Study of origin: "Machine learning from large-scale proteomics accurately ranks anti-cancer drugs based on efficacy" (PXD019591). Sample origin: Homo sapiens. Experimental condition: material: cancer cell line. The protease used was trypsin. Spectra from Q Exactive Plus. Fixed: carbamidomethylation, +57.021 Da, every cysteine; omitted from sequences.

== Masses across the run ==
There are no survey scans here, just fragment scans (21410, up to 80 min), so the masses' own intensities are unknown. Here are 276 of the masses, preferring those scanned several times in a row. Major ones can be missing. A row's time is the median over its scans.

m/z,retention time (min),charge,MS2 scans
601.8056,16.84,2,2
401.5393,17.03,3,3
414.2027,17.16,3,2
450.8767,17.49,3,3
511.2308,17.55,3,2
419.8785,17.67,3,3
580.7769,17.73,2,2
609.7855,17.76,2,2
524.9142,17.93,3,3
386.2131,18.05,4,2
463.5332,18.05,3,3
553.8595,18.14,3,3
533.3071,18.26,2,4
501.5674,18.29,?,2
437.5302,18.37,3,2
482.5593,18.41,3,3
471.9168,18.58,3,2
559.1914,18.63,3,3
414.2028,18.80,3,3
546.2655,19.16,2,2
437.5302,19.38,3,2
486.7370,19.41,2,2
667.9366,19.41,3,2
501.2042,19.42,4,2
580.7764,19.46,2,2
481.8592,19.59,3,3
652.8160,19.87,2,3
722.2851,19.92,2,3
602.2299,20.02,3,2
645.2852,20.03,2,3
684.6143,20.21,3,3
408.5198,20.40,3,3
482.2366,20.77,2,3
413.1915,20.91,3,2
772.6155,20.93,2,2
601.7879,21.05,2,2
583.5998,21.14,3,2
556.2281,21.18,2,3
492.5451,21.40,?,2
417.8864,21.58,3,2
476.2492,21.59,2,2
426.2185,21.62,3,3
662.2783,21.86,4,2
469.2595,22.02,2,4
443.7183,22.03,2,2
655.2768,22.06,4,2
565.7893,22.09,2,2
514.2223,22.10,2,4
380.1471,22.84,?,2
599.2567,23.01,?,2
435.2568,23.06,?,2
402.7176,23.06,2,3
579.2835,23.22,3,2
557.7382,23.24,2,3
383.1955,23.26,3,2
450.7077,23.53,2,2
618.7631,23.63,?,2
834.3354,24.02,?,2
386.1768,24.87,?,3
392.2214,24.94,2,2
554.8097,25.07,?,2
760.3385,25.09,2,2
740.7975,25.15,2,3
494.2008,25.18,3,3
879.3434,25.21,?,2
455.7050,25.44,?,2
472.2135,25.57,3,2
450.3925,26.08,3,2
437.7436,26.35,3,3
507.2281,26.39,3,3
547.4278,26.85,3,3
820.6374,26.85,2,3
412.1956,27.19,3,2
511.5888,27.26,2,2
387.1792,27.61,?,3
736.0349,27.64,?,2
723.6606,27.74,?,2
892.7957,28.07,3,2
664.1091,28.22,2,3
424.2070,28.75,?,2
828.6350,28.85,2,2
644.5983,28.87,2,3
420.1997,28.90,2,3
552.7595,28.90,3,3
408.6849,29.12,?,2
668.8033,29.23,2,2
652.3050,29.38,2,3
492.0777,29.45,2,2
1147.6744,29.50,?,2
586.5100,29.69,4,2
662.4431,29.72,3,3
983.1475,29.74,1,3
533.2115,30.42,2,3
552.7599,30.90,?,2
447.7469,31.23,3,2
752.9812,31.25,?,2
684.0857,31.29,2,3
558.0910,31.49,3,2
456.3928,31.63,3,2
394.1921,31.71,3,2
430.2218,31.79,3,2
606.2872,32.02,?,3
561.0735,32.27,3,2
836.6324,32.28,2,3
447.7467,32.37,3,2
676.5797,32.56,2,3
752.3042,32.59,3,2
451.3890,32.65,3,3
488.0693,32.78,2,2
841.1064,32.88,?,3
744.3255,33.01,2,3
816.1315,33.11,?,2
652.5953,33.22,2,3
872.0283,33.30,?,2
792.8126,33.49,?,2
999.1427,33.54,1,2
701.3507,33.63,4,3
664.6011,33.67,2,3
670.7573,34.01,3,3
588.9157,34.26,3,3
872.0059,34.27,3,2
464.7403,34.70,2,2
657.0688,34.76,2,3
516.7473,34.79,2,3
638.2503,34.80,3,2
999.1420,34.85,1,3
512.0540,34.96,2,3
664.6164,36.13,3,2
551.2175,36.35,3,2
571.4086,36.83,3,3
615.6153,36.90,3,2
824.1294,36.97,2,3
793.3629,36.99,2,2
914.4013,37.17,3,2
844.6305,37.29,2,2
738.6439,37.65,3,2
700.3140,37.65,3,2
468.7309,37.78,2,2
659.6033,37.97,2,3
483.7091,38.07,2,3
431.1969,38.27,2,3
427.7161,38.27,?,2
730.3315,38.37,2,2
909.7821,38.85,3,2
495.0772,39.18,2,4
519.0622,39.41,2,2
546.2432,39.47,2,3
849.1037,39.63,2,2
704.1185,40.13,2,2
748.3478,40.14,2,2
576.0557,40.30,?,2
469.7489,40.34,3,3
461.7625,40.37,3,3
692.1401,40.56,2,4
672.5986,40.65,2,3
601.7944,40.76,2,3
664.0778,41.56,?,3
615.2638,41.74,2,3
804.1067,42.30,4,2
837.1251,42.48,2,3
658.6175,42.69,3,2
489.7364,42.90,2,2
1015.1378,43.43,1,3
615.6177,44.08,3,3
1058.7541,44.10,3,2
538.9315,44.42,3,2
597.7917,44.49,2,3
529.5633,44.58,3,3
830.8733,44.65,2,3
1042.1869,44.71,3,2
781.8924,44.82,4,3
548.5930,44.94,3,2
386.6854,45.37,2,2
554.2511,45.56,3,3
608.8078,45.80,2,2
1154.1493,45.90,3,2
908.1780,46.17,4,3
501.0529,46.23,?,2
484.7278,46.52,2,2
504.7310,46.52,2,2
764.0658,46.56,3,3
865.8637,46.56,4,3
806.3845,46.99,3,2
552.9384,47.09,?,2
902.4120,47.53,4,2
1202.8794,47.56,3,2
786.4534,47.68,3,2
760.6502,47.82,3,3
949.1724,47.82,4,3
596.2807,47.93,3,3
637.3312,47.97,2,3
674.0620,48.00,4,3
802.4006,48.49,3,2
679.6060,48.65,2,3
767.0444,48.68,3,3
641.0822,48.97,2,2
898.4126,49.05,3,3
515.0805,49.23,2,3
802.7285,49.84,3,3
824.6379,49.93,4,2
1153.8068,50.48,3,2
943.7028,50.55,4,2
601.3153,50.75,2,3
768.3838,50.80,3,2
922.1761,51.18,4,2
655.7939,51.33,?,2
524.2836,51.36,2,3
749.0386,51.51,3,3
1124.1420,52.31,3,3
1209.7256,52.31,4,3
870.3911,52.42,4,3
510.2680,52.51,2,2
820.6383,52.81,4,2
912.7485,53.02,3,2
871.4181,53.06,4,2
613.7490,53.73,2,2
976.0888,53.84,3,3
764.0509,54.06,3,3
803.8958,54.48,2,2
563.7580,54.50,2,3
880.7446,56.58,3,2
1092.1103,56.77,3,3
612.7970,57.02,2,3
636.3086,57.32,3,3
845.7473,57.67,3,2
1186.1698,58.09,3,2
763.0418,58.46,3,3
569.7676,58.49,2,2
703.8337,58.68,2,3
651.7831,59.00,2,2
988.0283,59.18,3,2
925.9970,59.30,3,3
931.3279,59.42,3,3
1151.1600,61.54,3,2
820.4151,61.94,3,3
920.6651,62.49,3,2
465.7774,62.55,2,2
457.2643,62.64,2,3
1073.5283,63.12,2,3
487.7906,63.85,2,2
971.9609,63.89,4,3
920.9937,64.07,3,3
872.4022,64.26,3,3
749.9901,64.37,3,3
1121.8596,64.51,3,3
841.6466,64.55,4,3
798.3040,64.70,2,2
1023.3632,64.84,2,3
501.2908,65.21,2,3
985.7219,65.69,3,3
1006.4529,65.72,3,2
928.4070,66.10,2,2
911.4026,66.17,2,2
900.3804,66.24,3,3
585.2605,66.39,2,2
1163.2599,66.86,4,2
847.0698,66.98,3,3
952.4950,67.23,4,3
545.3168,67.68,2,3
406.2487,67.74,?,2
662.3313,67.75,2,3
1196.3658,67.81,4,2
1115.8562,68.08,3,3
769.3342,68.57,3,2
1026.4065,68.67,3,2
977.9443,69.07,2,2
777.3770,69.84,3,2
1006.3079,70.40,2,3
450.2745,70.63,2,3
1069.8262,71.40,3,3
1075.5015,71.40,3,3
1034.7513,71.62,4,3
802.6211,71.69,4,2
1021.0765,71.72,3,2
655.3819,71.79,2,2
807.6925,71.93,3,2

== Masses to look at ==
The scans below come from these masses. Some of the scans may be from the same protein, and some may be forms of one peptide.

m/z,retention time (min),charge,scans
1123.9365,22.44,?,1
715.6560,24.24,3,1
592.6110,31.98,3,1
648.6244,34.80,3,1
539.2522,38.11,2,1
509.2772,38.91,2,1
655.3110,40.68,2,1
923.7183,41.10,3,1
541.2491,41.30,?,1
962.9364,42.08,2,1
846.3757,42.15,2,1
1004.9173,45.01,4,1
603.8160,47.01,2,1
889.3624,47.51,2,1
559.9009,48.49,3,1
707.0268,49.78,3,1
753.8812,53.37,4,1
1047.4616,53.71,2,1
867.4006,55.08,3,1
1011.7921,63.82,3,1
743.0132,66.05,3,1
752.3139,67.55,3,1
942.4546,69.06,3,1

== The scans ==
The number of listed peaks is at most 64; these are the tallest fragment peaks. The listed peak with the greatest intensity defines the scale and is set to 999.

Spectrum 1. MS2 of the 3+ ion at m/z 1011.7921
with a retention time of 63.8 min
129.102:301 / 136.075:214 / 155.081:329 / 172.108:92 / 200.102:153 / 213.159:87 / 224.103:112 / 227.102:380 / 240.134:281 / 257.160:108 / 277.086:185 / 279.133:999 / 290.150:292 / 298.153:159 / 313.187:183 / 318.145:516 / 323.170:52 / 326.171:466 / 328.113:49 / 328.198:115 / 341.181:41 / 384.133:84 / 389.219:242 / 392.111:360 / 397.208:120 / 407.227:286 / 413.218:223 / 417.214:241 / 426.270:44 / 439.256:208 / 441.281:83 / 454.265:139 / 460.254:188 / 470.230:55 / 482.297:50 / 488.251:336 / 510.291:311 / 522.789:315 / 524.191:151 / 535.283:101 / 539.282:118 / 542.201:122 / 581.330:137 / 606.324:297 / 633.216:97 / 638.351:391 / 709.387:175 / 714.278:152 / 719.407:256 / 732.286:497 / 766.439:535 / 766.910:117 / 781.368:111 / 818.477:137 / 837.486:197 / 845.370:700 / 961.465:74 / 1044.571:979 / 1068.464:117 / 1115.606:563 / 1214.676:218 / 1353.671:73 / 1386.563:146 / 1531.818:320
Peptide call: M(ox)EDPGSVLSTACGT(ph)PGYVAPEVLAQKPY 75% / M(ox)EDPGSVLS(ph)TACGTPGYVAPEVLAQKPY 10% / M(ox)EDPGSVLST(ph)ACGTPGYVAPEVLAQKPY 10%
Marked peaks, taking the likeliest candidate: 279.133 (y2); 1044.571 (y9); 845.370 (b8); 1115.606 (y10); 318.145 (int PGY); 732.286 (b7); 326.171 (int PEV); 638.351 (int PEVLAQ); 227.102 (int PE); 392.111 (b3); 488.251 (int PGYVA); 155.081 (int PG); 1531.818 (y14); 522.789 (y9^2+); 510.291 (int PEVLA); 606.324 (y5); 407.227 (y3); 719.407 (y6); 389.219 (y3-18); 417.214 (int PGYV); 1214.676 (y11); 136.075 (immonium Y); 439.256 (int PEVL); 277.086 (b2); 313.187 (int LAQ); 200.102 (int AQ); 714.278 (b7-18); 454.265 (int PGSVL); 818.477 (y7); 397.208 (int VAPE); 328.198 (int AQK); 781.368 (b8-64); 257.160 (int QK); 535.283 (y4); 633.216 (b6); 172.108 (int AQ-28); 213.159 (int VL); 441.281 (int LAQK); 328.113 (b3-64); 341.181 (int PGSV)

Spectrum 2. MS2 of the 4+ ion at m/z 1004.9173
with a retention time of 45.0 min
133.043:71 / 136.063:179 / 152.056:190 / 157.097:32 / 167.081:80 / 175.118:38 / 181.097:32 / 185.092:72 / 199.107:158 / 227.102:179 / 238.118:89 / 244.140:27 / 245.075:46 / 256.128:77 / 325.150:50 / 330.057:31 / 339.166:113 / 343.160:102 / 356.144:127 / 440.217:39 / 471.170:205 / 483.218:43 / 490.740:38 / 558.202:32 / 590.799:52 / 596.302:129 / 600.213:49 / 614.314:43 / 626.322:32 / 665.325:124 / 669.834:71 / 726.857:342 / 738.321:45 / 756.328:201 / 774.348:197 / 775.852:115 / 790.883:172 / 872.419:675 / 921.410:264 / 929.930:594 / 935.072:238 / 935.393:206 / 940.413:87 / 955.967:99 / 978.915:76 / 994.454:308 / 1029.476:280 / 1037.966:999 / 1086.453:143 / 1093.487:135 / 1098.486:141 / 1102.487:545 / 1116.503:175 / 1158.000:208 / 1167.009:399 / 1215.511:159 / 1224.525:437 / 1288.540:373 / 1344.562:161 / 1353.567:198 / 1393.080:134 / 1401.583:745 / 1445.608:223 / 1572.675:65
Peptide call: TGPTSGLCPSASPEEDEESEDYQNSASIHQWRES(ph)R 65% / TGPTSGLCPSASPEEDEESEDYQNSAS(ph)IHQWRESR 35%
Marked peaks, taking the likeliest candidate: 1037.966 (y17-98^2+); 872.419 (y14-98^2+); 929.930 (y15-98^2+); 1102.487 (y18-98^2+); 1224.525 (y20-98^2+); 1167.009 (y19-98^2+); 726.857 (y12-98^2+); 994.454 (y16-98^2+); 1029.476 (b11); 921.410 (y14^2+); 1445.608 (y24-98^2+); 756.328 (b8-18); 1353.567 (y22-98^2+); 774.348 (b8); 227.102 (int PE); 1116.503 (b12); 790.883 (y13-98^2+); 199.107 (int PT); 1098.486 (b12-18); 596.302 (b7-18); 356.144 (int PEE); 775.852 (y12^2+); 339.166 (b4-18); 343.160 (int GPTS); 238.118 (b3-18); 940.413 (b10-18); 167.081 (int PS-18); 256.128 (b3); 978.915 (y15^2+); 185.092 (int PS); 133.043 (immonium C(cam)); 669.834 (y11-98^2+); 590.799 (y9-98^2+); 600.213 (int PEEDE); 245.075 (int ED); 483.218 (b6-18); 614.314 (b7); 440.217 (int PSASP); 490.740 (y7-98^2+); 175.118 (y1); 181.097 (int PT-18); 157.097 (int PS-28); 626.322 (y10-98^2+); 244.140 (y2-98)

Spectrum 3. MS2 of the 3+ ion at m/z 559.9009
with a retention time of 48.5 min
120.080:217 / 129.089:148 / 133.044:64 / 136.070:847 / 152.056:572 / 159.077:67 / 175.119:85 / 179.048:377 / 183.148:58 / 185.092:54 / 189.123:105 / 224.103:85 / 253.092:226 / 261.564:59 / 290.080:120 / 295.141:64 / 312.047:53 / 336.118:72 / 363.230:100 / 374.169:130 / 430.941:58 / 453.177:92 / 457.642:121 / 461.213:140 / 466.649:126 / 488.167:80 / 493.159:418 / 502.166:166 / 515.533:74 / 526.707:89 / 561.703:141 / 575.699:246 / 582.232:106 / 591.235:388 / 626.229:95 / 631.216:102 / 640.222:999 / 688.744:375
Peptide call: HDS(ph)SGSGHSAFEPLVA 30% / HDSS(ph)GSGHSAFEPLVA 25% / HDSSGS(ph)GHSAFEPLVA 20% / HDSSGSGHS(ph)AFEPLVA 10%
Marked peaks, taking the likeliest candidate: 640.222 (b12^2+); 493.159 (b10-18^2+); 591.235 (b12-98^2+); 688.744 (b13^2+); 575.699 (b11^2+); 253.092 (b2); 120.080 (immonium F); 502.166 (b10^2+); 374.169 (int FEP); 466.649 (b9^2+); 457.642 (b9-18^2+); 189.123 (y2); 631.216 (b12-18^2+); 453.177 (b10-98^2+); 526.707 (b11-98^2+); 159.077 (int SA)

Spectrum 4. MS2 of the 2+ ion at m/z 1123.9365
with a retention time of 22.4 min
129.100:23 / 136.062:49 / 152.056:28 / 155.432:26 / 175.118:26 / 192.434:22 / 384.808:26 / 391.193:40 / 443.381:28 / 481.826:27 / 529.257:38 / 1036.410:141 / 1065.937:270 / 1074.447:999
Peptide call: KGDVEGS(ph)QSQDEGEGSGESER 30% / KGDVEGSQS(ph)QDEGEGSGESER 30%
Marked peaks, taking the likeliest candidate: 1036.410 (y10); 391.193 (y3); 529.257 (b5); 175.118 (y1)

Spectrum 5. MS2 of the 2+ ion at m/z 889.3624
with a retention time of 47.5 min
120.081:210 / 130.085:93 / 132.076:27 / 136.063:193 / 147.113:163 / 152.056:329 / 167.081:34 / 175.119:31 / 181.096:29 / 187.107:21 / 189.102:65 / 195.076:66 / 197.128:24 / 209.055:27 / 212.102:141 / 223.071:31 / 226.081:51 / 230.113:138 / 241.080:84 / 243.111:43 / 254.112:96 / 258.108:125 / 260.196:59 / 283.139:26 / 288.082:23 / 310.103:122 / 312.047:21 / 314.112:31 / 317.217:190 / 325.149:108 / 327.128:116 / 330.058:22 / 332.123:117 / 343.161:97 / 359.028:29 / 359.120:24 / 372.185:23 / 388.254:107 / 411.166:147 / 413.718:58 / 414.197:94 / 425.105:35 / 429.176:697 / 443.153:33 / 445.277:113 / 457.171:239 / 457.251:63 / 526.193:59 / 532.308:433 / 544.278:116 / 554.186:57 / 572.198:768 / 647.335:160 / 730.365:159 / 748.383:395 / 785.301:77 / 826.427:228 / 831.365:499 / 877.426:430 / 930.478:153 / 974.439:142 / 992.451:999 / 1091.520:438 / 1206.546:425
Peptide call: QES(ph)FDVDETDSGAGLK 99%
Marked peaks: 992.451 (y10); 1091.520 (y11); 532.308 (y6); 877.426 (y9); 1206.546 (y12); 748.383 (y8); 120.081 (immonium F); 317.217 (y3); 147.113 (y1); 647.335 (y7); 730.365 (y8-18); 974.439 (y10-18); 230.113 (a2); 258.108 (b2); 327.128 (b3-98); 445.277 (y5); 388.254 (y4); 130.085 (y1-17); 241.080 (b2-17); 260.196 (y2); 425.105 (b3)

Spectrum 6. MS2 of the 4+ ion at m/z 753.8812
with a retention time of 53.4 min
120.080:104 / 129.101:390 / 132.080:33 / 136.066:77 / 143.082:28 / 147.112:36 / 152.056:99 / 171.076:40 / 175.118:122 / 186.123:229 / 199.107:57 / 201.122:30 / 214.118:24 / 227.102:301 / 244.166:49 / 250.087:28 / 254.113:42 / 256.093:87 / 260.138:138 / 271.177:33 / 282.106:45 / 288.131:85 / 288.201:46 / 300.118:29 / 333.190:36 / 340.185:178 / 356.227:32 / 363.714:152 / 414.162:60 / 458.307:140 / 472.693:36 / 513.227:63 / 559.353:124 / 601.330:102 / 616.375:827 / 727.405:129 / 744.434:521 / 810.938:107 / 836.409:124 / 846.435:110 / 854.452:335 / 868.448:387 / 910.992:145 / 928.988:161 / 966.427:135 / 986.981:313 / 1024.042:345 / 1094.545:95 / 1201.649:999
Peptide call: S(ph)TENVNKLPELSSFGKPSSSVQGTGLIR 65% / ST(ph)ENVNKLPELSSFGKPSSSVQGTGLIR 35%
Marked peaks, taking the likeliest candidate: 1201.649 (y12); 616.375 (y6); 744.434 (y7); 868.448 (b8-98); 1024.042 (y20^2+); 854.452 (y17^2+); 227.102 (int PE); 186.123 (int GK); 340.185 (int LPE); 363.714 (y7-18^2+); 910.992 (y18^2+); 458.307 (y4); 966.427 (b8); 727.405 (y7-17); 559.353 (y5); 175.118 (y1); 810.938 (y16^2+); 120.080 (immonium F); 601.330 (y12^2+); 1094.545 (b10-98); 513.227 (b5-98); 414.162 (b4-98); 199.107 (int PE-28); 288.201 (y2); 171.076 (b2-98); 333.190 (int FGK); 271.177 (y2-17); 356.227 (int NKL); 201.122 (int LS); 300.118 (b3-98); 214.118 (int NV)

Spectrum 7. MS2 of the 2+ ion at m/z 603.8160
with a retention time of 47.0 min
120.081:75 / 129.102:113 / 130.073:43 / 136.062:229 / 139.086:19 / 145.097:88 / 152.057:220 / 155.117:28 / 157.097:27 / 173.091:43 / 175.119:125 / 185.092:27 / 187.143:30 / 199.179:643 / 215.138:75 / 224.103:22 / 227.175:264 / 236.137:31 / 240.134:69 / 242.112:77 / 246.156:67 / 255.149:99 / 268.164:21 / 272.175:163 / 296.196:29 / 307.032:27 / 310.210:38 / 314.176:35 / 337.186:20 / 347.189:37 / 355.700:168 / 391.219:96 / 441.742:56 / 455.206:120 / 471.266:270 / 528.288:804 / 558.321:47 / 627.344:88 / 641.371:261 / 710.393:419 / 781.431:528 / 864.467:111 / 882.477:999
Peptide call: LLTAS(ph)LGPQAR 99%
Marked peaks: 882.477 (y9-98); 528.288 (y5); 199.179 (a2); 781.431 (y8-98); 710.393 (y7-98); 471.266 (y4); 227.175 (b2); 641.371 (y6); 355.700 (y7-98^2+); 175.119 (y1); 391.219 (y8-98^2+); 145.097 (int TA-28); 215.138 (int LT); 246.156 (y2); 441.742 (y9-98^2+); 173.091 (int TA); 310.210 (b3-18); 187.143 (int LT-28); 268.164 (int LGP)

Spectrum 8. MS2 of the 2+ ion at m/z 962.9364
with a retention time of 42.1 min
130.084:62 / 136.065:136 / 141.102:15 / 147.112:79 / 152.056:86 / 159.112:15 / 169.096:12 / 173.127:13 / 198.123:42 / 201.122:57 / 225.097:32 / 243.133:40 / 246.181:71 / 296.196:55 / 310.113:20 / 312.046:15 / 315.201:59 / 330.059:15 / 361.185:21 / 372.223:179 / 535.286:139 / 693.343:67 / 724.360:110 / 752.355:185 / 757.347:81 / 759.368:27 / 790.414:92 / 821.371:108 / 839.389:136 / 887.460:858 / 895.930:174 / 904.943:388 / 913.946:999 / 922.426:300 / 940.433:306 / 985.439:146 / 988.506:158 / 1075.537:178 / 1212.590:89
Peptide call: LSLEGDHSTPPSAYGS(ph)VK 99%
Marked peaks: 913.946 (prec-98^2+); 887.460 (y9-98); 940.433 (b9); 922.426 (b9-18); 752.355 (b7); 372.223 (y4-98); 1075.537 (y11-98); 988.506 (y10-98); 985.439 (y9); 535.286 (y5-98); 839.389 (b8); 724.360 (a7); 821.371 (b8-18); 790.414 (y8-98); 1212.590 (y12-98); 757.347 (y15-98^2+); 147.112 (y1); 246.181 (y2); 130.084 (y1-17); 315.201 (y3-98); 201.122 (b2); 296.196 (b3-18); 243.133 (int LE); 225.097 (int HS); 310.113 (int GDH); 173.127 (a2)

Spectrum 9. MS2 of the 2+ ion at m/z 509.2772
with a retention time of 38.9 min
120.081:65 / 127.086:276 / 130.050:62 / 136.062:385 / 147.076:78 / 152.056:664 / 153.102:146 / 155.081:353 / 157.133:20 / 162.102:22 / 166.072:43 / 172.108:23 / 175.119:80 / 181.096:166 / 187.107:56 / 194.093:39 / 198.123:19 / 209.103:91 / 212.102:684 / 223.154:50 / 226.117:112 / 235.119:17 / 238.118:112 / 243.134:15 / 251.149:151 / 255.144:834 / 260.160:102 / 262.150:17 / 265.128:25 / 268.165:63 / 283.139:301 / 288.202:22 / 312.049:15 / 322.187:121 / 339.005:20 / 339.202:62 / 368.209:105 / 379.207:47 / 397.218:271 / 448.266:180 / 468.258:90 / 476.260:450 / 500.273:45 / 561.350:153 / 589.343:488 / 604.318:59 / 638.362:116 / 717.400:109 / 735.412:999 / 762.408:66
Peptide call: GPGAPGLAHLQ 99%
Marked peaks: 735.412 (y7); 255.144 (a4); 212.102 (b3); 589.343 (int PGLAHL); 476.260 (int PGLAH); 155.081 (b2); 283.139 (b4); 127.086 (a2); 397.218 (y3); 251.149 (int HL); 322.187 (int LAH); 638.362 (y6); 226.117 (int PGA); 368.209 (y7^2+); 260.160 (y2); 209.103 (int AH); 468.258 (y4); 147.076 (y1); 268.165 (int PGL); 130.050 (y1-17); 339.202 (int APGL); 223.154 (int HL-28); 379.207 (y3-18); 500.273 (prec-18^2+); 194.093 (b3-18); 265.128 (b4-18); 243.134 (y2-17)

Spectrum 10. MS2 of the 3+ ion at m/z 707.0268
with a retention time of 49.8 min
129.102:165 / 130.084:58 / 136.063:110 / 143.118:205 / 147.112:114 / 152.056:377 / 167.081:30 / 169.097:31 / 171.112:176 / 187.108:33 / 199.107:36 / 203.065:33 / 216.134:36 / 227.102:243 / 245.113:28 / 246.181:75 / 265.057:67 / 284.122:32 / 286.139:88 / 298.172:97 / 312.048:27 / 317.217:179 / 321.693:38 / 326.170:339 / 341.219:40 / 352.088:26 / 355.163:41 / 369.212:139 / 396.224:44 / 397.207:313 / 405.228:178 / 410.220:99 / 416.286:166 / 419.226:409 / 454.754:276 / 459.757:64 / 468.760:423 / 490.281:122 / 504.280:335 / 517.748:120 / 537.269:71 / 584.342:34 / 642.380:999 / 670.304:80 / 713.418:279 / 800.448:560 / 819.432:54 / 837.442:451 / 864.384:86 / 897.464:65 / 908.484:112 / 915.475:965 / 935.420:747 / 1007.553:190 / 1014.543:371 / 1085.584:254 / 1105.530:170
Peptide call: S(ph)PSSKPSLAVAVDSAPEVAVK 98%
Marked peaks: 642.380 (y6); 915.475 (y9); 935.420 (b9); 800.448 (y8); 837.442 (b9-98); 468.760 (b10-98^2+); 419.226 (b9-98^2+); 1014.543 (y10); 326.170 (int PEV); 504.280 (b11-98^2+); 397.207 (int APEV); 713.418 (y7); 1085.584 (y11); 227.102 (int PE); 143.118 (int AV-28); 1007.553 (b11-98); 317.217 (y3); 171.112 (int AV); 1105.530 (b11); 416.286 (y4); 129.102 (y1-18); 369.212 (int PSLA); 517.748 (b10^2+); 147.112 (y1); 286.139 (int AVD); 864.384 (b8); 246.181 (y2); 265.057 (b2); 897.464 (y9-18); 130.084 (y1-17); 341.219 (int AVAV); 321.693 (y6^2+); 199.107 (int PE-28); 216.134 (int SK); 203.065 (int DS); 169.097 (int AP); 167.081 (b2-98); 352.088 (b3)

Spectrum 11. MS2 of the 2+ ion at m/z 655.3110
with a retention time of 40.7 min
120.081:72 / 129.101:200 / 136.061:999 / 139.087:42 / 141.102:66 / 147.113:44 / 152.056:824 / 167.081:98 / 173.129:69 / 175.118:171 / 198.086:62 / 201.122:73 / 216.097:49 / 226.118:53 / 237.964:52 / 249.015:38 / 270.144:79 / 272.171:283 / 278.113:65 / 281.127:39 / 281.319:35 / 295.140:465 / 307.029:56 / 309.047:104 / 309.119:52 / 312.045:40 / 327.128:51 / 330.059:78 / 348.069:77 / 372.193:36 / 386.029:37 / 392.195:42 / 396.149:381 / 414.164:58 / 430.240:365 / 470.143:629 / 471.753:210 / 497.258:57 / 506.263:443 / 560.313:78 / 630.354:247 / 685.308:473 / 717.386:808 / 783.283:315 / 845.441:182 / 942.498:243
Peptide call: SLS(ph)PQSSLPASR 99%
Marked peaks: 717.386 (y7); 506.263 (y10-98^2+); 430.240 (y4); 630.354 (y6); 942.498 (y9); 471.753 (y9^2+); 845.441 (y8); 175.118 (y1); 270.144 (b3-98); 201.122 (b2); 173.129 (a2)

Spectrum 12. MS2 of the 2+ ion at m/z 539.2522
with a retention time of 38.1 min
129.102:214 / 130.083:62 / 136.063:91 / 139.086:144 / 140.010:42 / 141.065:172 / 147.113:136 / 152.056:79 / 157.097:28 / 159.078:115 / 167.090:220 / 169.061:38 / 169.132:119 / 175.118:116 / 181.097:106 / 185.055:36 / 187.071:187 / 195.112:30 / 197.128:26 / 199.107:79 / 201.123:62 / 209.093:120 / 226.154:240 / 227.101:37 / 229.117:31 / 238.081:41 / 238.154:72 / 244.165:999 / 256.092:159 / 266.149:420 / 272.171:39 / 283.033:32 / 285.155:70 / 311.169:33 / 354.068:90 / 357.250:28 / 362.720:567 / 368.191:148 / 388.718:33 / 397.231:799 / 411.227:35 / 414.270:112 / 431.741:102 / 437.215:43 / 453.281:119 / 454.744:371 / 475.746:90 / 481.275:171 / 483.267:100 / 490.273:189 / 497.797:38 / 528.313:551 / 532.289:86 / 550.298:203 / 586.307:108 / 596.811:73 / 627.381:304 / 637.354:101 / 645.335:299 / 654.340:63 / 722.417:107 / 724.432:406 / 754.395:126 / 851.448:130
Peptide call: ADS(ph)PVNGLPK 99%
Marked peaks: 244.165 (y2); 397.231 (y8-98^2+); 362.720 (y7^2+); 528.313 (y5); 724.432 (y7); 454.744 (y9-98^2+); 627.381 (y6); 226.154 (y2-18); 129.102 (y1-18); 187.071 (b2); 481.275 (int PVNGL); 256.092 (b3-98); 368.191 (int PVNG); 147.113 (y1); 169.132 (int PV-28); 159.078 (a2); 414.270 (y4); 354.068 (b3); 285.155 (int NGL); 437.215 (y8-18^2+); 169.061 (b2-18); 311.169 (int PVN); 283.033 (int DS(ph)); 357.250 (y3); 197.128 (int PV)

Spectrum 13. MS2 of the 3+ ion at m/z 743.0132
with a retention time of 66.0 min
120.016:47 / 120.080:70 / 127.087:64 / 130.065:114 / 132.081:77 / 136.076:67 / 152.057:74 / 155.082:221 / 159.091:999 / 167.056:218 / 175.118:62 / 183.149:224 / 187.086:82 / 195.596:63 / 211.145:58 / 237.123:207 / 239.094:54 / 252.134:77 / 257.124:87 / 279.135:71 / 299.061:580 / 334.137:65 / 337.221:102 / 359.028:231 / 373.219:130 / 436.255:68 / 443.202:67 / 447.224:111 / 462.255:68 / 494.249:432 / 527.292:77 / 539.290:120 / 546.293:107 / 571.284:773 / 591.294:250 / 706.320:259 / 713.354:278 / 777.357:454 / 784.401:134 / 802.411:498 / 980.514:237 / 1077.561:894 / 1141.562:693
Peptide call: T(ph)YSLVGQAWPGPLADM(ox)APTR 60% / TYS(ph)LVGQAWPGPLADM(ox)APTR 40%
Marked peaks, taking the likeliest candidate: 159.091 (immonium W); 1077.561 (y11-64); 571.284 (y11^2+); 1141.562 (y11); 802.411 (b8-98); 777.357 (y7); 494.249 (y9^2+); 713.354 (y7-64); 706.320 (y6); 591.294 (y5); 980.514 (y10-64); 183.149 (int PL-28); 155.082 (int PG); 373.219 (y3); 539.290 (y11-64^2+); 447.224 (b4-98); 546.293 (b5-98); 257.124 (int GQA); 527.292 (y5-64); 252.134 (int PGP); 436.255 (int PGPLA); 443.202 (int GQAW); 136.076 (immonium Y); 334.137 (b3-98); 127.087 (int PG-28); 175.118 (y1); 211.145 (int PL)

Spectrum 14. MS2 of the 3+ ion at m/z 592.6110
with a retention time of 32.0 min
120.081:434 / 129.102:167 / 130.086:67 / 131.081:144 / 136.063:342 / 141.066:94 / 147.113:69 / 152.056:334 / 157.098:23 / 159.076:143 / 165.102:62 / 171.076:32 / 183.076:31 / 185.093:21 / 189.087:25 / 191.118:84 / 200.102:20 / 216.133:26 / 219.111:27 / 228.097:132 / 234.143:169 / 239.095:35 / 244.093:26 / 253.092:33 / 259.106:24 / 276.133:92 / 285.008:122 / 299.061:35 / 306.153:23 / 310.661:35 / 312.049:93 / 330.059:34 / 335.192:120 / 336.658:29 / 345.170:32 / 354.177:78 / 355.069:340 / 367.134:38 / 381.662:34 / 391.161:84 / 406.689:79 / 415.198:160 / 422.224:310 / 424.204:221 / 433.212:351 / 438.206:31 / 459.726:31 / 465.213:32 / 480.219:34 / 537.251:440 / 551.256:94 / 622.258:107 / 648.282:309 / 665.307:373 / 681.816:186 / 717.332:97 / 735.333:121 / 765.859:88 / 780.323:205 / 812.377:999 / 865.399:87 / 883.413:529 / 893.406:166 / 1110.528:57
Peptide call: GTSPAHDNIAFQDSTSK 99%
Marked peaks: 812.377 (y7); 883.413 (y8); 537.251 (y5); 120.081 (immonium F); 665.307 (y6); 422.224 (y4); 780.323 (b8); 681.816 (y12^2+); 234.143 (y2); 129.102 (y1-18); 893.406 (b9); 131.081 (a2); 159.076 (b2); 228.097 (b3-18); 335.192 (y3); 717.332 (y13^2+); 141.066 (b2-18); 551.256 (b6); 276.133 (b6^2+); 765.859 (y14^2+); 865.399 (y8-18); 191.118 (int AF-28); 391.161 (int FQD); 406.689 (y7^2+); 147.113 (y1); 130.086 (y1-17); 1110.528 (y10); 367.134 (int HDN); 480.219 (int HDNI); 381.662 (b8-18^2+); 253.092 (int HD); 171.076 (int TS-18); 438.206 (b9-18^2+); 219.111 (int AF); 244.093 (int QD); 216.133 (y2-18); 189.087 (int TS); 157.098 (int SP-28); 306.153 (int PAH); 185.093 (int SP)

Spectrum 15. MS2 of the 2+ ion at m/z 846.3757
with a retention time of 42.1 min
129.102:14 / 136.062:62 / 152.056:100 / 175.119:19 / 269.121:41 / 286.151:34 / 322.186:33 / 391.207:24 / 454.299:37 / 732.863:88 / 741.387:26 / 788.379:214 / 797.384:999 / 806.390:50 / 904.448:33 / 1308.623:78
Peptide call: ERPSSAIYPSDS(ph)FR 70% / ERPSSAIYPS(ph)DSFR 25%
Marked peaks, taking the likeliest candidate: 797.384 (prec-98^2+); 732.863 (y13-98^2+); 1308.623 (y12-98); 269.121 (b2-17); 286.151 (b2); 904.448 (b8); 322.186 (y2); 741.387 (b7); 391.207 (y3-98); 175.119 (y1)

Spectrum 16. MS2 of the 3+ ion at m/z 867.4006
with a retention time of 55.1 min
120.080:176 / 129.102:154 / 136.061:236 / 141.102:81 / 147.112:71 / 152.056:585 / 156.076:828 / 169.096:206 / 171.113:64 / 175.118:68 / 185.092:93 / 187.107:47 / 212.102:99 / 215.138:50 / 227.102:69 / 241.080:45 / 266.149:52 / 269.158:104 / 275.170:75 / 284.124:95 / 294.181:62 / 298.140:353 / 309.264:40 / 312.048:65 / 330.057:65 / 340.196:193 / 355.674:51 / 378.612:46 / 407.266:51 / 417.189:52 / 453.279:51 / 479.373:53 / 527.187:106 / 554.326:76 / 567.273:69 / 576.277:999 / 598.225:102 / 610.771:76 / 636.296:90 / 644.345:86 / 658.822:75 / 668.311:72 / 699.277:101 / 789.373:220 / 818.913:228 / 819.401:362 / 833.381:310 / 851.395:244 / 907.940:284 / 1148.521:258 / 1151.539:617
Peptide call: ATEPPPSQEGASPAEPSVY(ph)ATLAIH 80% / ATEPPPSQEGASPAEPS(ph)VYATLAIH 10%
Marked peaks, taking the likeliest candidate: 576.277 (y10^2+); 156.076 (y1); 1151.539 (y10); 298.140 (int PAE); 340.196 (y3); 527.187 (int PSVY(ph)); 269.158 (y2); 598.225 (int PSVY(ph)A); 284.124 (b3-18); 636.296 (int PPPSQE); 554.326 (y5); 567.273 (y10-18^2+); 453.279 (y4)

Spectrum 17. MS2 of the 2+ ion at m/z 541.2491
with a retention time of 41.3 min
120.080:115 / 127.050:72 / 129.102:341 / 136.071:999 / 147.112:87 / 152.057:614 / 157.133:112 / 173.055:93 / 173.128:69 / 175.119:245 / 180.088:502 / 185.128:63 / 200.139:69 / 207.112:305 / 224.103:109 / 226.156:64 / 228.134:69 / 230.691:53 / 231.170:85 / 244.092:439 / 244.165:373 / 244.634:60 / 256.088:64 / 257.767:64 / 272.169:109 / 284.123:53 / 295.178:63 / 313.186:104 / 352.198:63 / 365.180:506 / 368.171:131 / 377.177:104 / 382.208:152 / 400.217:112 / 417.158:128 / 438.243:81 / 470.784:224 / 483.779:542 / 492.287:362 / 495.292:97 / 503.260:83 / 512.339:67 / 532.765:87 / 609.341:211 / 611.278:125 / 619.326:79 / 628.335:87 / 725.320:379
Peptide call: GDALNLSS(ph)PK 95%
Marked peaks: 244.092 (b3); 725.320 (y6); 244.165 (y2); 129.102 (y1-18); 611.278 (y5); 400.217 (y4-98); 313.186 (y3-98); 173.055 (b2); 147.112 (y1); 226.156 (y2-18)

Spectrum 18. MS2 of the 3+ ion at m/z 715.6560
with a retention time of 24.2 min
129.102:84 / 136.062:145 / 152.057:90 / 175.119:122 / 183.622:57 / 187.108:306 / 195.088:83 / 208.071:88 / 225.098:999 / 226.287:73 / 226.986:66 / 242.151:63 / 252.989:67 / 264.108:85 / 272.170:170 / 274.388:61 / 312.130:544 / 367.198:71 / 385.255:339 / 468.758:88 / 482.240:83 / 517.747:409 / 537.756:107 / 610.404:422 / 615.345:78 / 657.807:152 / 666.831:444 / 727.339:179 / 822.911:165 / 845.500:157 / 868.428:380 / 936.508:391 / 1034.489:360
Peptide call: SHSPGTSNQSQPCS(ph)PKPIR 90%
Marked peaks: 225.098 (b2); 312.130 (b3); 610.404 (y5); 517.747 (y8^2+); 936.508 (y8-98); 868.428 (y16-98^2+); 1034.489 (y8); 385.255 (y3); 175.119 (y1); 468.758 (y8-98^2+)

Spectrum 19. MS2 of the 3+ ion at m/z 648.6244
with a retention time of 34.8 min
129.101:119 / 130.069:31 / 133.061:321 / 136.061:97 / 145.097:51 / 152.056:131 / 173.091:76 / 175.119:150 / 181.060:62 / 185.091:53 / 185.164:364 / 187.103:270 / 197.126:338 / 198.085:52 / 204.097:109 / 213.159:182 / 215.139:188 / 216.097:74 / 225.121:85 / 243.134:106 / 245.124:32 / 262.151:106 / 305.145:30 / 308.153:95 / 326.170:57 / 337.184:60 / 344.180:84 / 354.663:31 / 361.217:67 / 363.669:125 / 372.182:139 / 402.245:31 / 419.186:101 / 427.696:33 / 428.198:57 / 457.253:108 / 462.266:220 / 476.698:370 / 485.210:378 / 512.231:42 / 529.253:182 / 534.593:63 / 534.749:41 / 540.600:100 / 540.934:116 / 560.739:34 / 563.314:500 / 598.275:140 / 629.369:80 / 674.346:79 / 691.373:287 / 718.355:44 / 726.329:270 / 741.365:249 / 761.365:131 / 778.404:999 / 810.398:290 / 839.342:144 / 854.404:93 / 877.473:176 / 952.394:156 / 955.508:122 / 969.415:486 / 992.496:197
Peptide call: GRWES(ph)QQDVSQTTVSR 99%
Marked peaks: 778.404 (y7); 563.314 (y5); 969.415 (b8-98); 485.210 (b8-98^2+); 691.373 (y6); 726.329 (b6-98); 462.266 (y4); 992.496 (y9); 529.253 (b4); 877.473 (y8); 175.119 (y1); 598.275 (b5-98); 363.669 (b6-98^2+); 262.151 (y2); 674.346 (y6-17); 216.097 (int SQ); 361.217 (y3); 337.184 (y6-18^2+); 198.085 (int SQ-18); 534.749 (b9-98^2+); 427.696 (b7-98^2+); 245.124 (y2-17)

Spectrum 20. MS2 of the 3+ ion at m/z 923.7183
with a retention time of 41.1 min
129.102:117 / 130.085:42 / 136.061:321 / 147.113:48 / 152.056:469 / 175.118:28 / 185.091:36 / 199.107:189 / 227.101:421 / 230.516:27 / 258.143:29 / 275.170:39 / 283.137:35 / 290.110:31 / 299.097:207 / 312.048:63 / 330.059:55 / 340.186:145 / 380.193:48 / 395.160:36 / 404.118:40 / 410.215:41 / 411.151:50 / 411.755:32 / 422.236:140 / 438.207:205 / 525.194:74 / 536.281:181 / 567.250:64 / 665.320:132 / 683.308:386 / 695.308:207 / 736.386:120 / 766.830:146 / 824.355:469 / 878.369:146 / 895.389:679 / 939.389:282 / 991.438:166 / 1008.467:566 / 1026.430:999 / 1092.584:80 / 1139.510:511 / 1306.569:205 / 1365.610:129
Peptide call: NSVHEQEAINS(ph)DPELSNCENFQK 99%
Marked peaks: 1026.430 (y8); 895.389 (b8); 1008.467 (b9); 1139.510 (y9); 824.355 (b7); 227.101 (int PE); 683.308 (y11^2+); 939.389 (y7); 695.308 (b6); 438.207 (b4); 1306.569 (b12-98); 199.107 (int PE-28); 536.281 (y4); 991.438 (b9-17); 766.830 (b14-98^2+); 878.369 (b8-17); 340.186 (int PEL); 422.236 (y3); 665.320 (y5); 1365.610 (y11); 129.102 (y1-18); 567.250 (b5); 147.113 (y1); 130.085 (y1-17); 410.215 (a4); 275.170 (y2); 283.137 (b3-18); 258.143 (y2-17)

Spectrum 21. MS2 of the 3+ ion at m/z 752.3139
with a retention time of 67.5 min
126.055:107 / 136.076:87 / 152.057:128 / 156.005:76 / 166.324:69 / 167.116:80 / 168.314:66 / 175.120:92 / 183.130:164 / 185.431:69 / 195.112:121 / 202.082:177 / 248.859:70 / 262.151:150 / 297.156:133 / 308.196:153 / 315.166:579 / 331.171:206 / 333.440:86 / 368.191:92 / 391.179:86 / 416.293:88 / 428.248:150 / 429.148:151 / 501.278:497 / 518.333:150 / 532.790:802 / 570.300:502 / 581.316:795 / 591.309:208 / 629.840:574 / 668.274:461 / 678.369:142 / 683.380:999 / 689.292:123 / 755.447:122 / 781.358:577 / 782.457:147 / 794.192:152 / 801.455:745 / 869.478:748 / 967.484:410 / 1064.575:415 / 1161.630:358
Peptide call: NSLLAGGDDDTMSVIS(ph)GIS(ph)SR 80% / NSLLAGGDDDTMSVIS(ph)GISS(ph)R 5%
Marked peaks, taking the likeliest candidate: 315.166 (b3); 781.358 (y7-98); 501.278 (y5-98); 668.274 (y6-98); 331.171 (y3-98); 202.082 (b2); 429.148 (y3); 262.151 (y2); 428.248 (b4); 297.156 (b3-18); 175.120 (y1); 391.179 (y7-98^2+)

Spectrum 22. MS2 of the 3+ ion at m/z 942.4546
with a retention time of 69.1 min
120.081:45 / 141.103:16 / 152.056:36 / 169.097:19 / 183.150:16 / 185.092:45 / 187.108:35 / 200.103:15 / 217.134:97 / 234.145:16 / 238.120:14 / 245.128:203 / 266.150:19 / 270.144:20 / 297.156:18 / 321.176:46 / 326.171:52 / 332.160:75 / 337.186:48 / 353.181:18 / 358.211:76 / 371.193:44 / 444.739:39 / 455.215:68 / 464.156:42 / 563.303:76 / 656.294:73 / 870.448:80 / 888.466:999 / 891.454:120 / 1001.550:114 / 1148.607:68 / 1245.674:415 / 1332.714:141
Peptide call: VSTTTDS(ph)PVSPAQAASPFIPLDELSSK 40% / VSTTTDSPVS(ph)PAQAASPFIPLDELSSK 35% / VST(ph)TTDSPVSPAQAASPFIPLDELSSK 5%
Marked peaks, taking the likeliest candidate: 888.466 (y8); 1245.674 (y11); 245.128 (int PF); 1332.714 (y12); 1001.550 (y9); 217.134 (int PF-28); 870.448 (y8-18); 563.303 (y5); 358.211 (int PFI); 332.160 (int SPF); 455.215 (int PLDE); 1148.607 (y10); 326.171 (int PLD); 321.176 (y3); 120.081 (immonium F); 185.092 (int SP); 371.193 (b4-18); 444.739 (y8^2+); 187.108 (b2); 270.144 (b3-18); 169.097 (b2-18); 297.156 (int PAQ); 234.145 (y2); 200.103 (int AQ)

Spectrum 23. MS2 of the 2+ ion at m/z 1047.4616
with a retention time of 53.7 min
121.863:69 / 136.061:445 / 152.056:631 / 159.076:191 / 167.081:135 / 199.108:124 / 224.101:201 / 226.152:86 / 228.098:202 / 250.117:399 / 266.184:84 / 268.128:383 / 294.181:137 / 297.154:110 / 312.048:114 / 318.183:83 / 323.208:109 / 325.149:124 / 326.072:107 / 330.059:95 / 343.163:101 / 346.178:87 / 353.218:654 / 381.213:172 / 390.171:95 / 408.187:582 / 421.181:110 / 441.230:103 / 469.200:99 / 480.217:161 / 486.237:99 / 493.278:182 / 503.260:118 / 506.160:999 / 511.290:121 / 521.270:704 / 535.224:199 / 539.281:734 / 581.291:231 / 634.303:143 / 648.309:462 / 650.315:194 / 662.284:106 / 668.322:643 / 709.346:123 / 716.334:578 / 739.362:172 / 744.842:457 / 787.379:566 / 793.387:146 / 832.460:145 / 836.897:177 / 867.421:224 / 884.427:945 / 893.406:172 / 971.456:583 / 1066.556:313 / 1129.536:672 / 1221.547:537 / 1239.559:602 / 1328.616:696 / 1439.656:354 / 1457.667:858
Peptide call: SAS(ph)PTIEAQGTSPAHDNIAF 95%
Marked peaks: 506.160 (b5-18); 884.427 (y8); 1457.667 (y14); 539.281 (b6-98); 1328.616 (y13); 1129.536 (y11); 668.322 (b7-98); 1239.559 (y12-18); 971.456 (y9); 716.334 (y6); 787.379 (y7); 648.309 (int PAHDNI); 1439.656 (y14-18); 867.421 (b9-98); 228.098 (b3-98); 535.224 (int PAHDN); 159.076 (b2); 739.362 (b8-98); 480.217 (int HDNI); 325.149 (b4-98); 199.108 (int PT); 709.346 (b15-98^2+); 421.181 (int PAHD); 326.072 (b3); 441.230 (int PTIE); 343.163 (int DNI)

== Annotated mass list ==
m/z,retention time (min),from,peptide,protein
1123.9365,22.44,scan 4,KGDVEGS(ph)QSQDEGEGSGESER (only a guess),"SMC3, if the peptide is right"
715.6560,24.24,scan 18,SHSPGTSNQSQPCS(ph)PKPIR,PCIF1
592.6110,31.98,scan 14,GTSPAHDNIAFQDSTSK,IRAG2
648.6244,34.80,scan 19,GRWES(ph)QQDVSQTTVSR,KIF13B
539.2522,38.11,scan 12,ADS(ph)PVNGLPK,CCNL2
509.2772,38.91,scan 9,GPGAPGLAHLQ,MDC1
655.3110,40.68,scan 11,SLS(ph)PQSSLPASR,PDLIM2
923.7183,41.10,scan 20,NSVHEQEAINS(ph)DPELSNCENFQK,SKA3
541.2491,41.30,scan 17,GDALNLSS(ph)PK,ZSCAN5A (or a close relative)
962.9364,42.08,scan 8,LSLEGDHSTPPSAYGS(ph)VK,ANXA2 (or a close relative)
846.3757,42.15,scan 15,ERPSSAIYPSDS(ph)FR (site uncertain),ARHGEF2
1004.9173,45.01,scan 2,TGPTSGLCPSASPEEDEESEDYQNSASIHQWRES(ph)R (site uncertain),LAT2
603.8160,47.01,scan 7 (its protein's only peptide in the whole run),LLTAS(ph)LGPQAR,ISCA2 (rests on one peptide)
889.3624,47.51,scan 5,QES(ph)FDVDETDSGAGLK,DFFA
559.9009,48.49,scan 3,HDS(ph)SGSGHSAFEPLVA (site uncertain),POM121 (or a close relative)
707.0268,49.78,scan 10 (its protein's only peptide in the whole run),S(ph)PSSKPSLAVAVDSAPEVAVK,CDC40 (rests on one peptide)
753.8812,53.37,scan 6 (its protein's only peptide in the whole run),S(ph)TENVNKLPELSSFGKPSSSVQGTGLIR (site uncertain),ARHGAP12 (rests on one peptide)
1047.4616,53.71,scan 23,SAS(ph)PTIEAQGTSPAHDNIAF,IRAG2
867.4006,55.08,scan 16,ATEPPPSQEGASPAEPSVY(ph)ATLAIH (site uncertain),LILRB4
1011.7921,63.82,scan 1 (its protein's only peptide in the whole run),M(ox)EDPGSVLSTACGT(ph)PGYVAPEVLAQKPY (site uncertain),CAMK1 (rests on one peptide)
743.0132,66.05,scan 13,T(ph)YSLVGQAWPGPLADM(ox)APTR (site uncertain),LAT2
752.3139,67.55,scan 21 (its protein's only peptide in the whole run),NSLLAGGDDDTMSVIS(ph)GIS(ph)SR (site uncertain),STAG2 (rests on one peptide)
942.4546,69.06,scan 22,VSTTTDS(ph)PVSPAQAASPFIPLDELSSK (only a guess),"PABIR1, if the peptide is right"

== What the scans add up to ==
- Scans 2 and 13: 2 peptides of Linker for activation of T-cells family member 2 (LAT2, Q9GZY6). These scans cover residues 57-76 and 172-206 of its 243 residues.
- Scans 14 and 23: 2 peptides of Inositol 1,4,5-triphosphate receptor associated 2 (IRAG2, Q12912). These scans cover residues 129-154 of its 555 residues.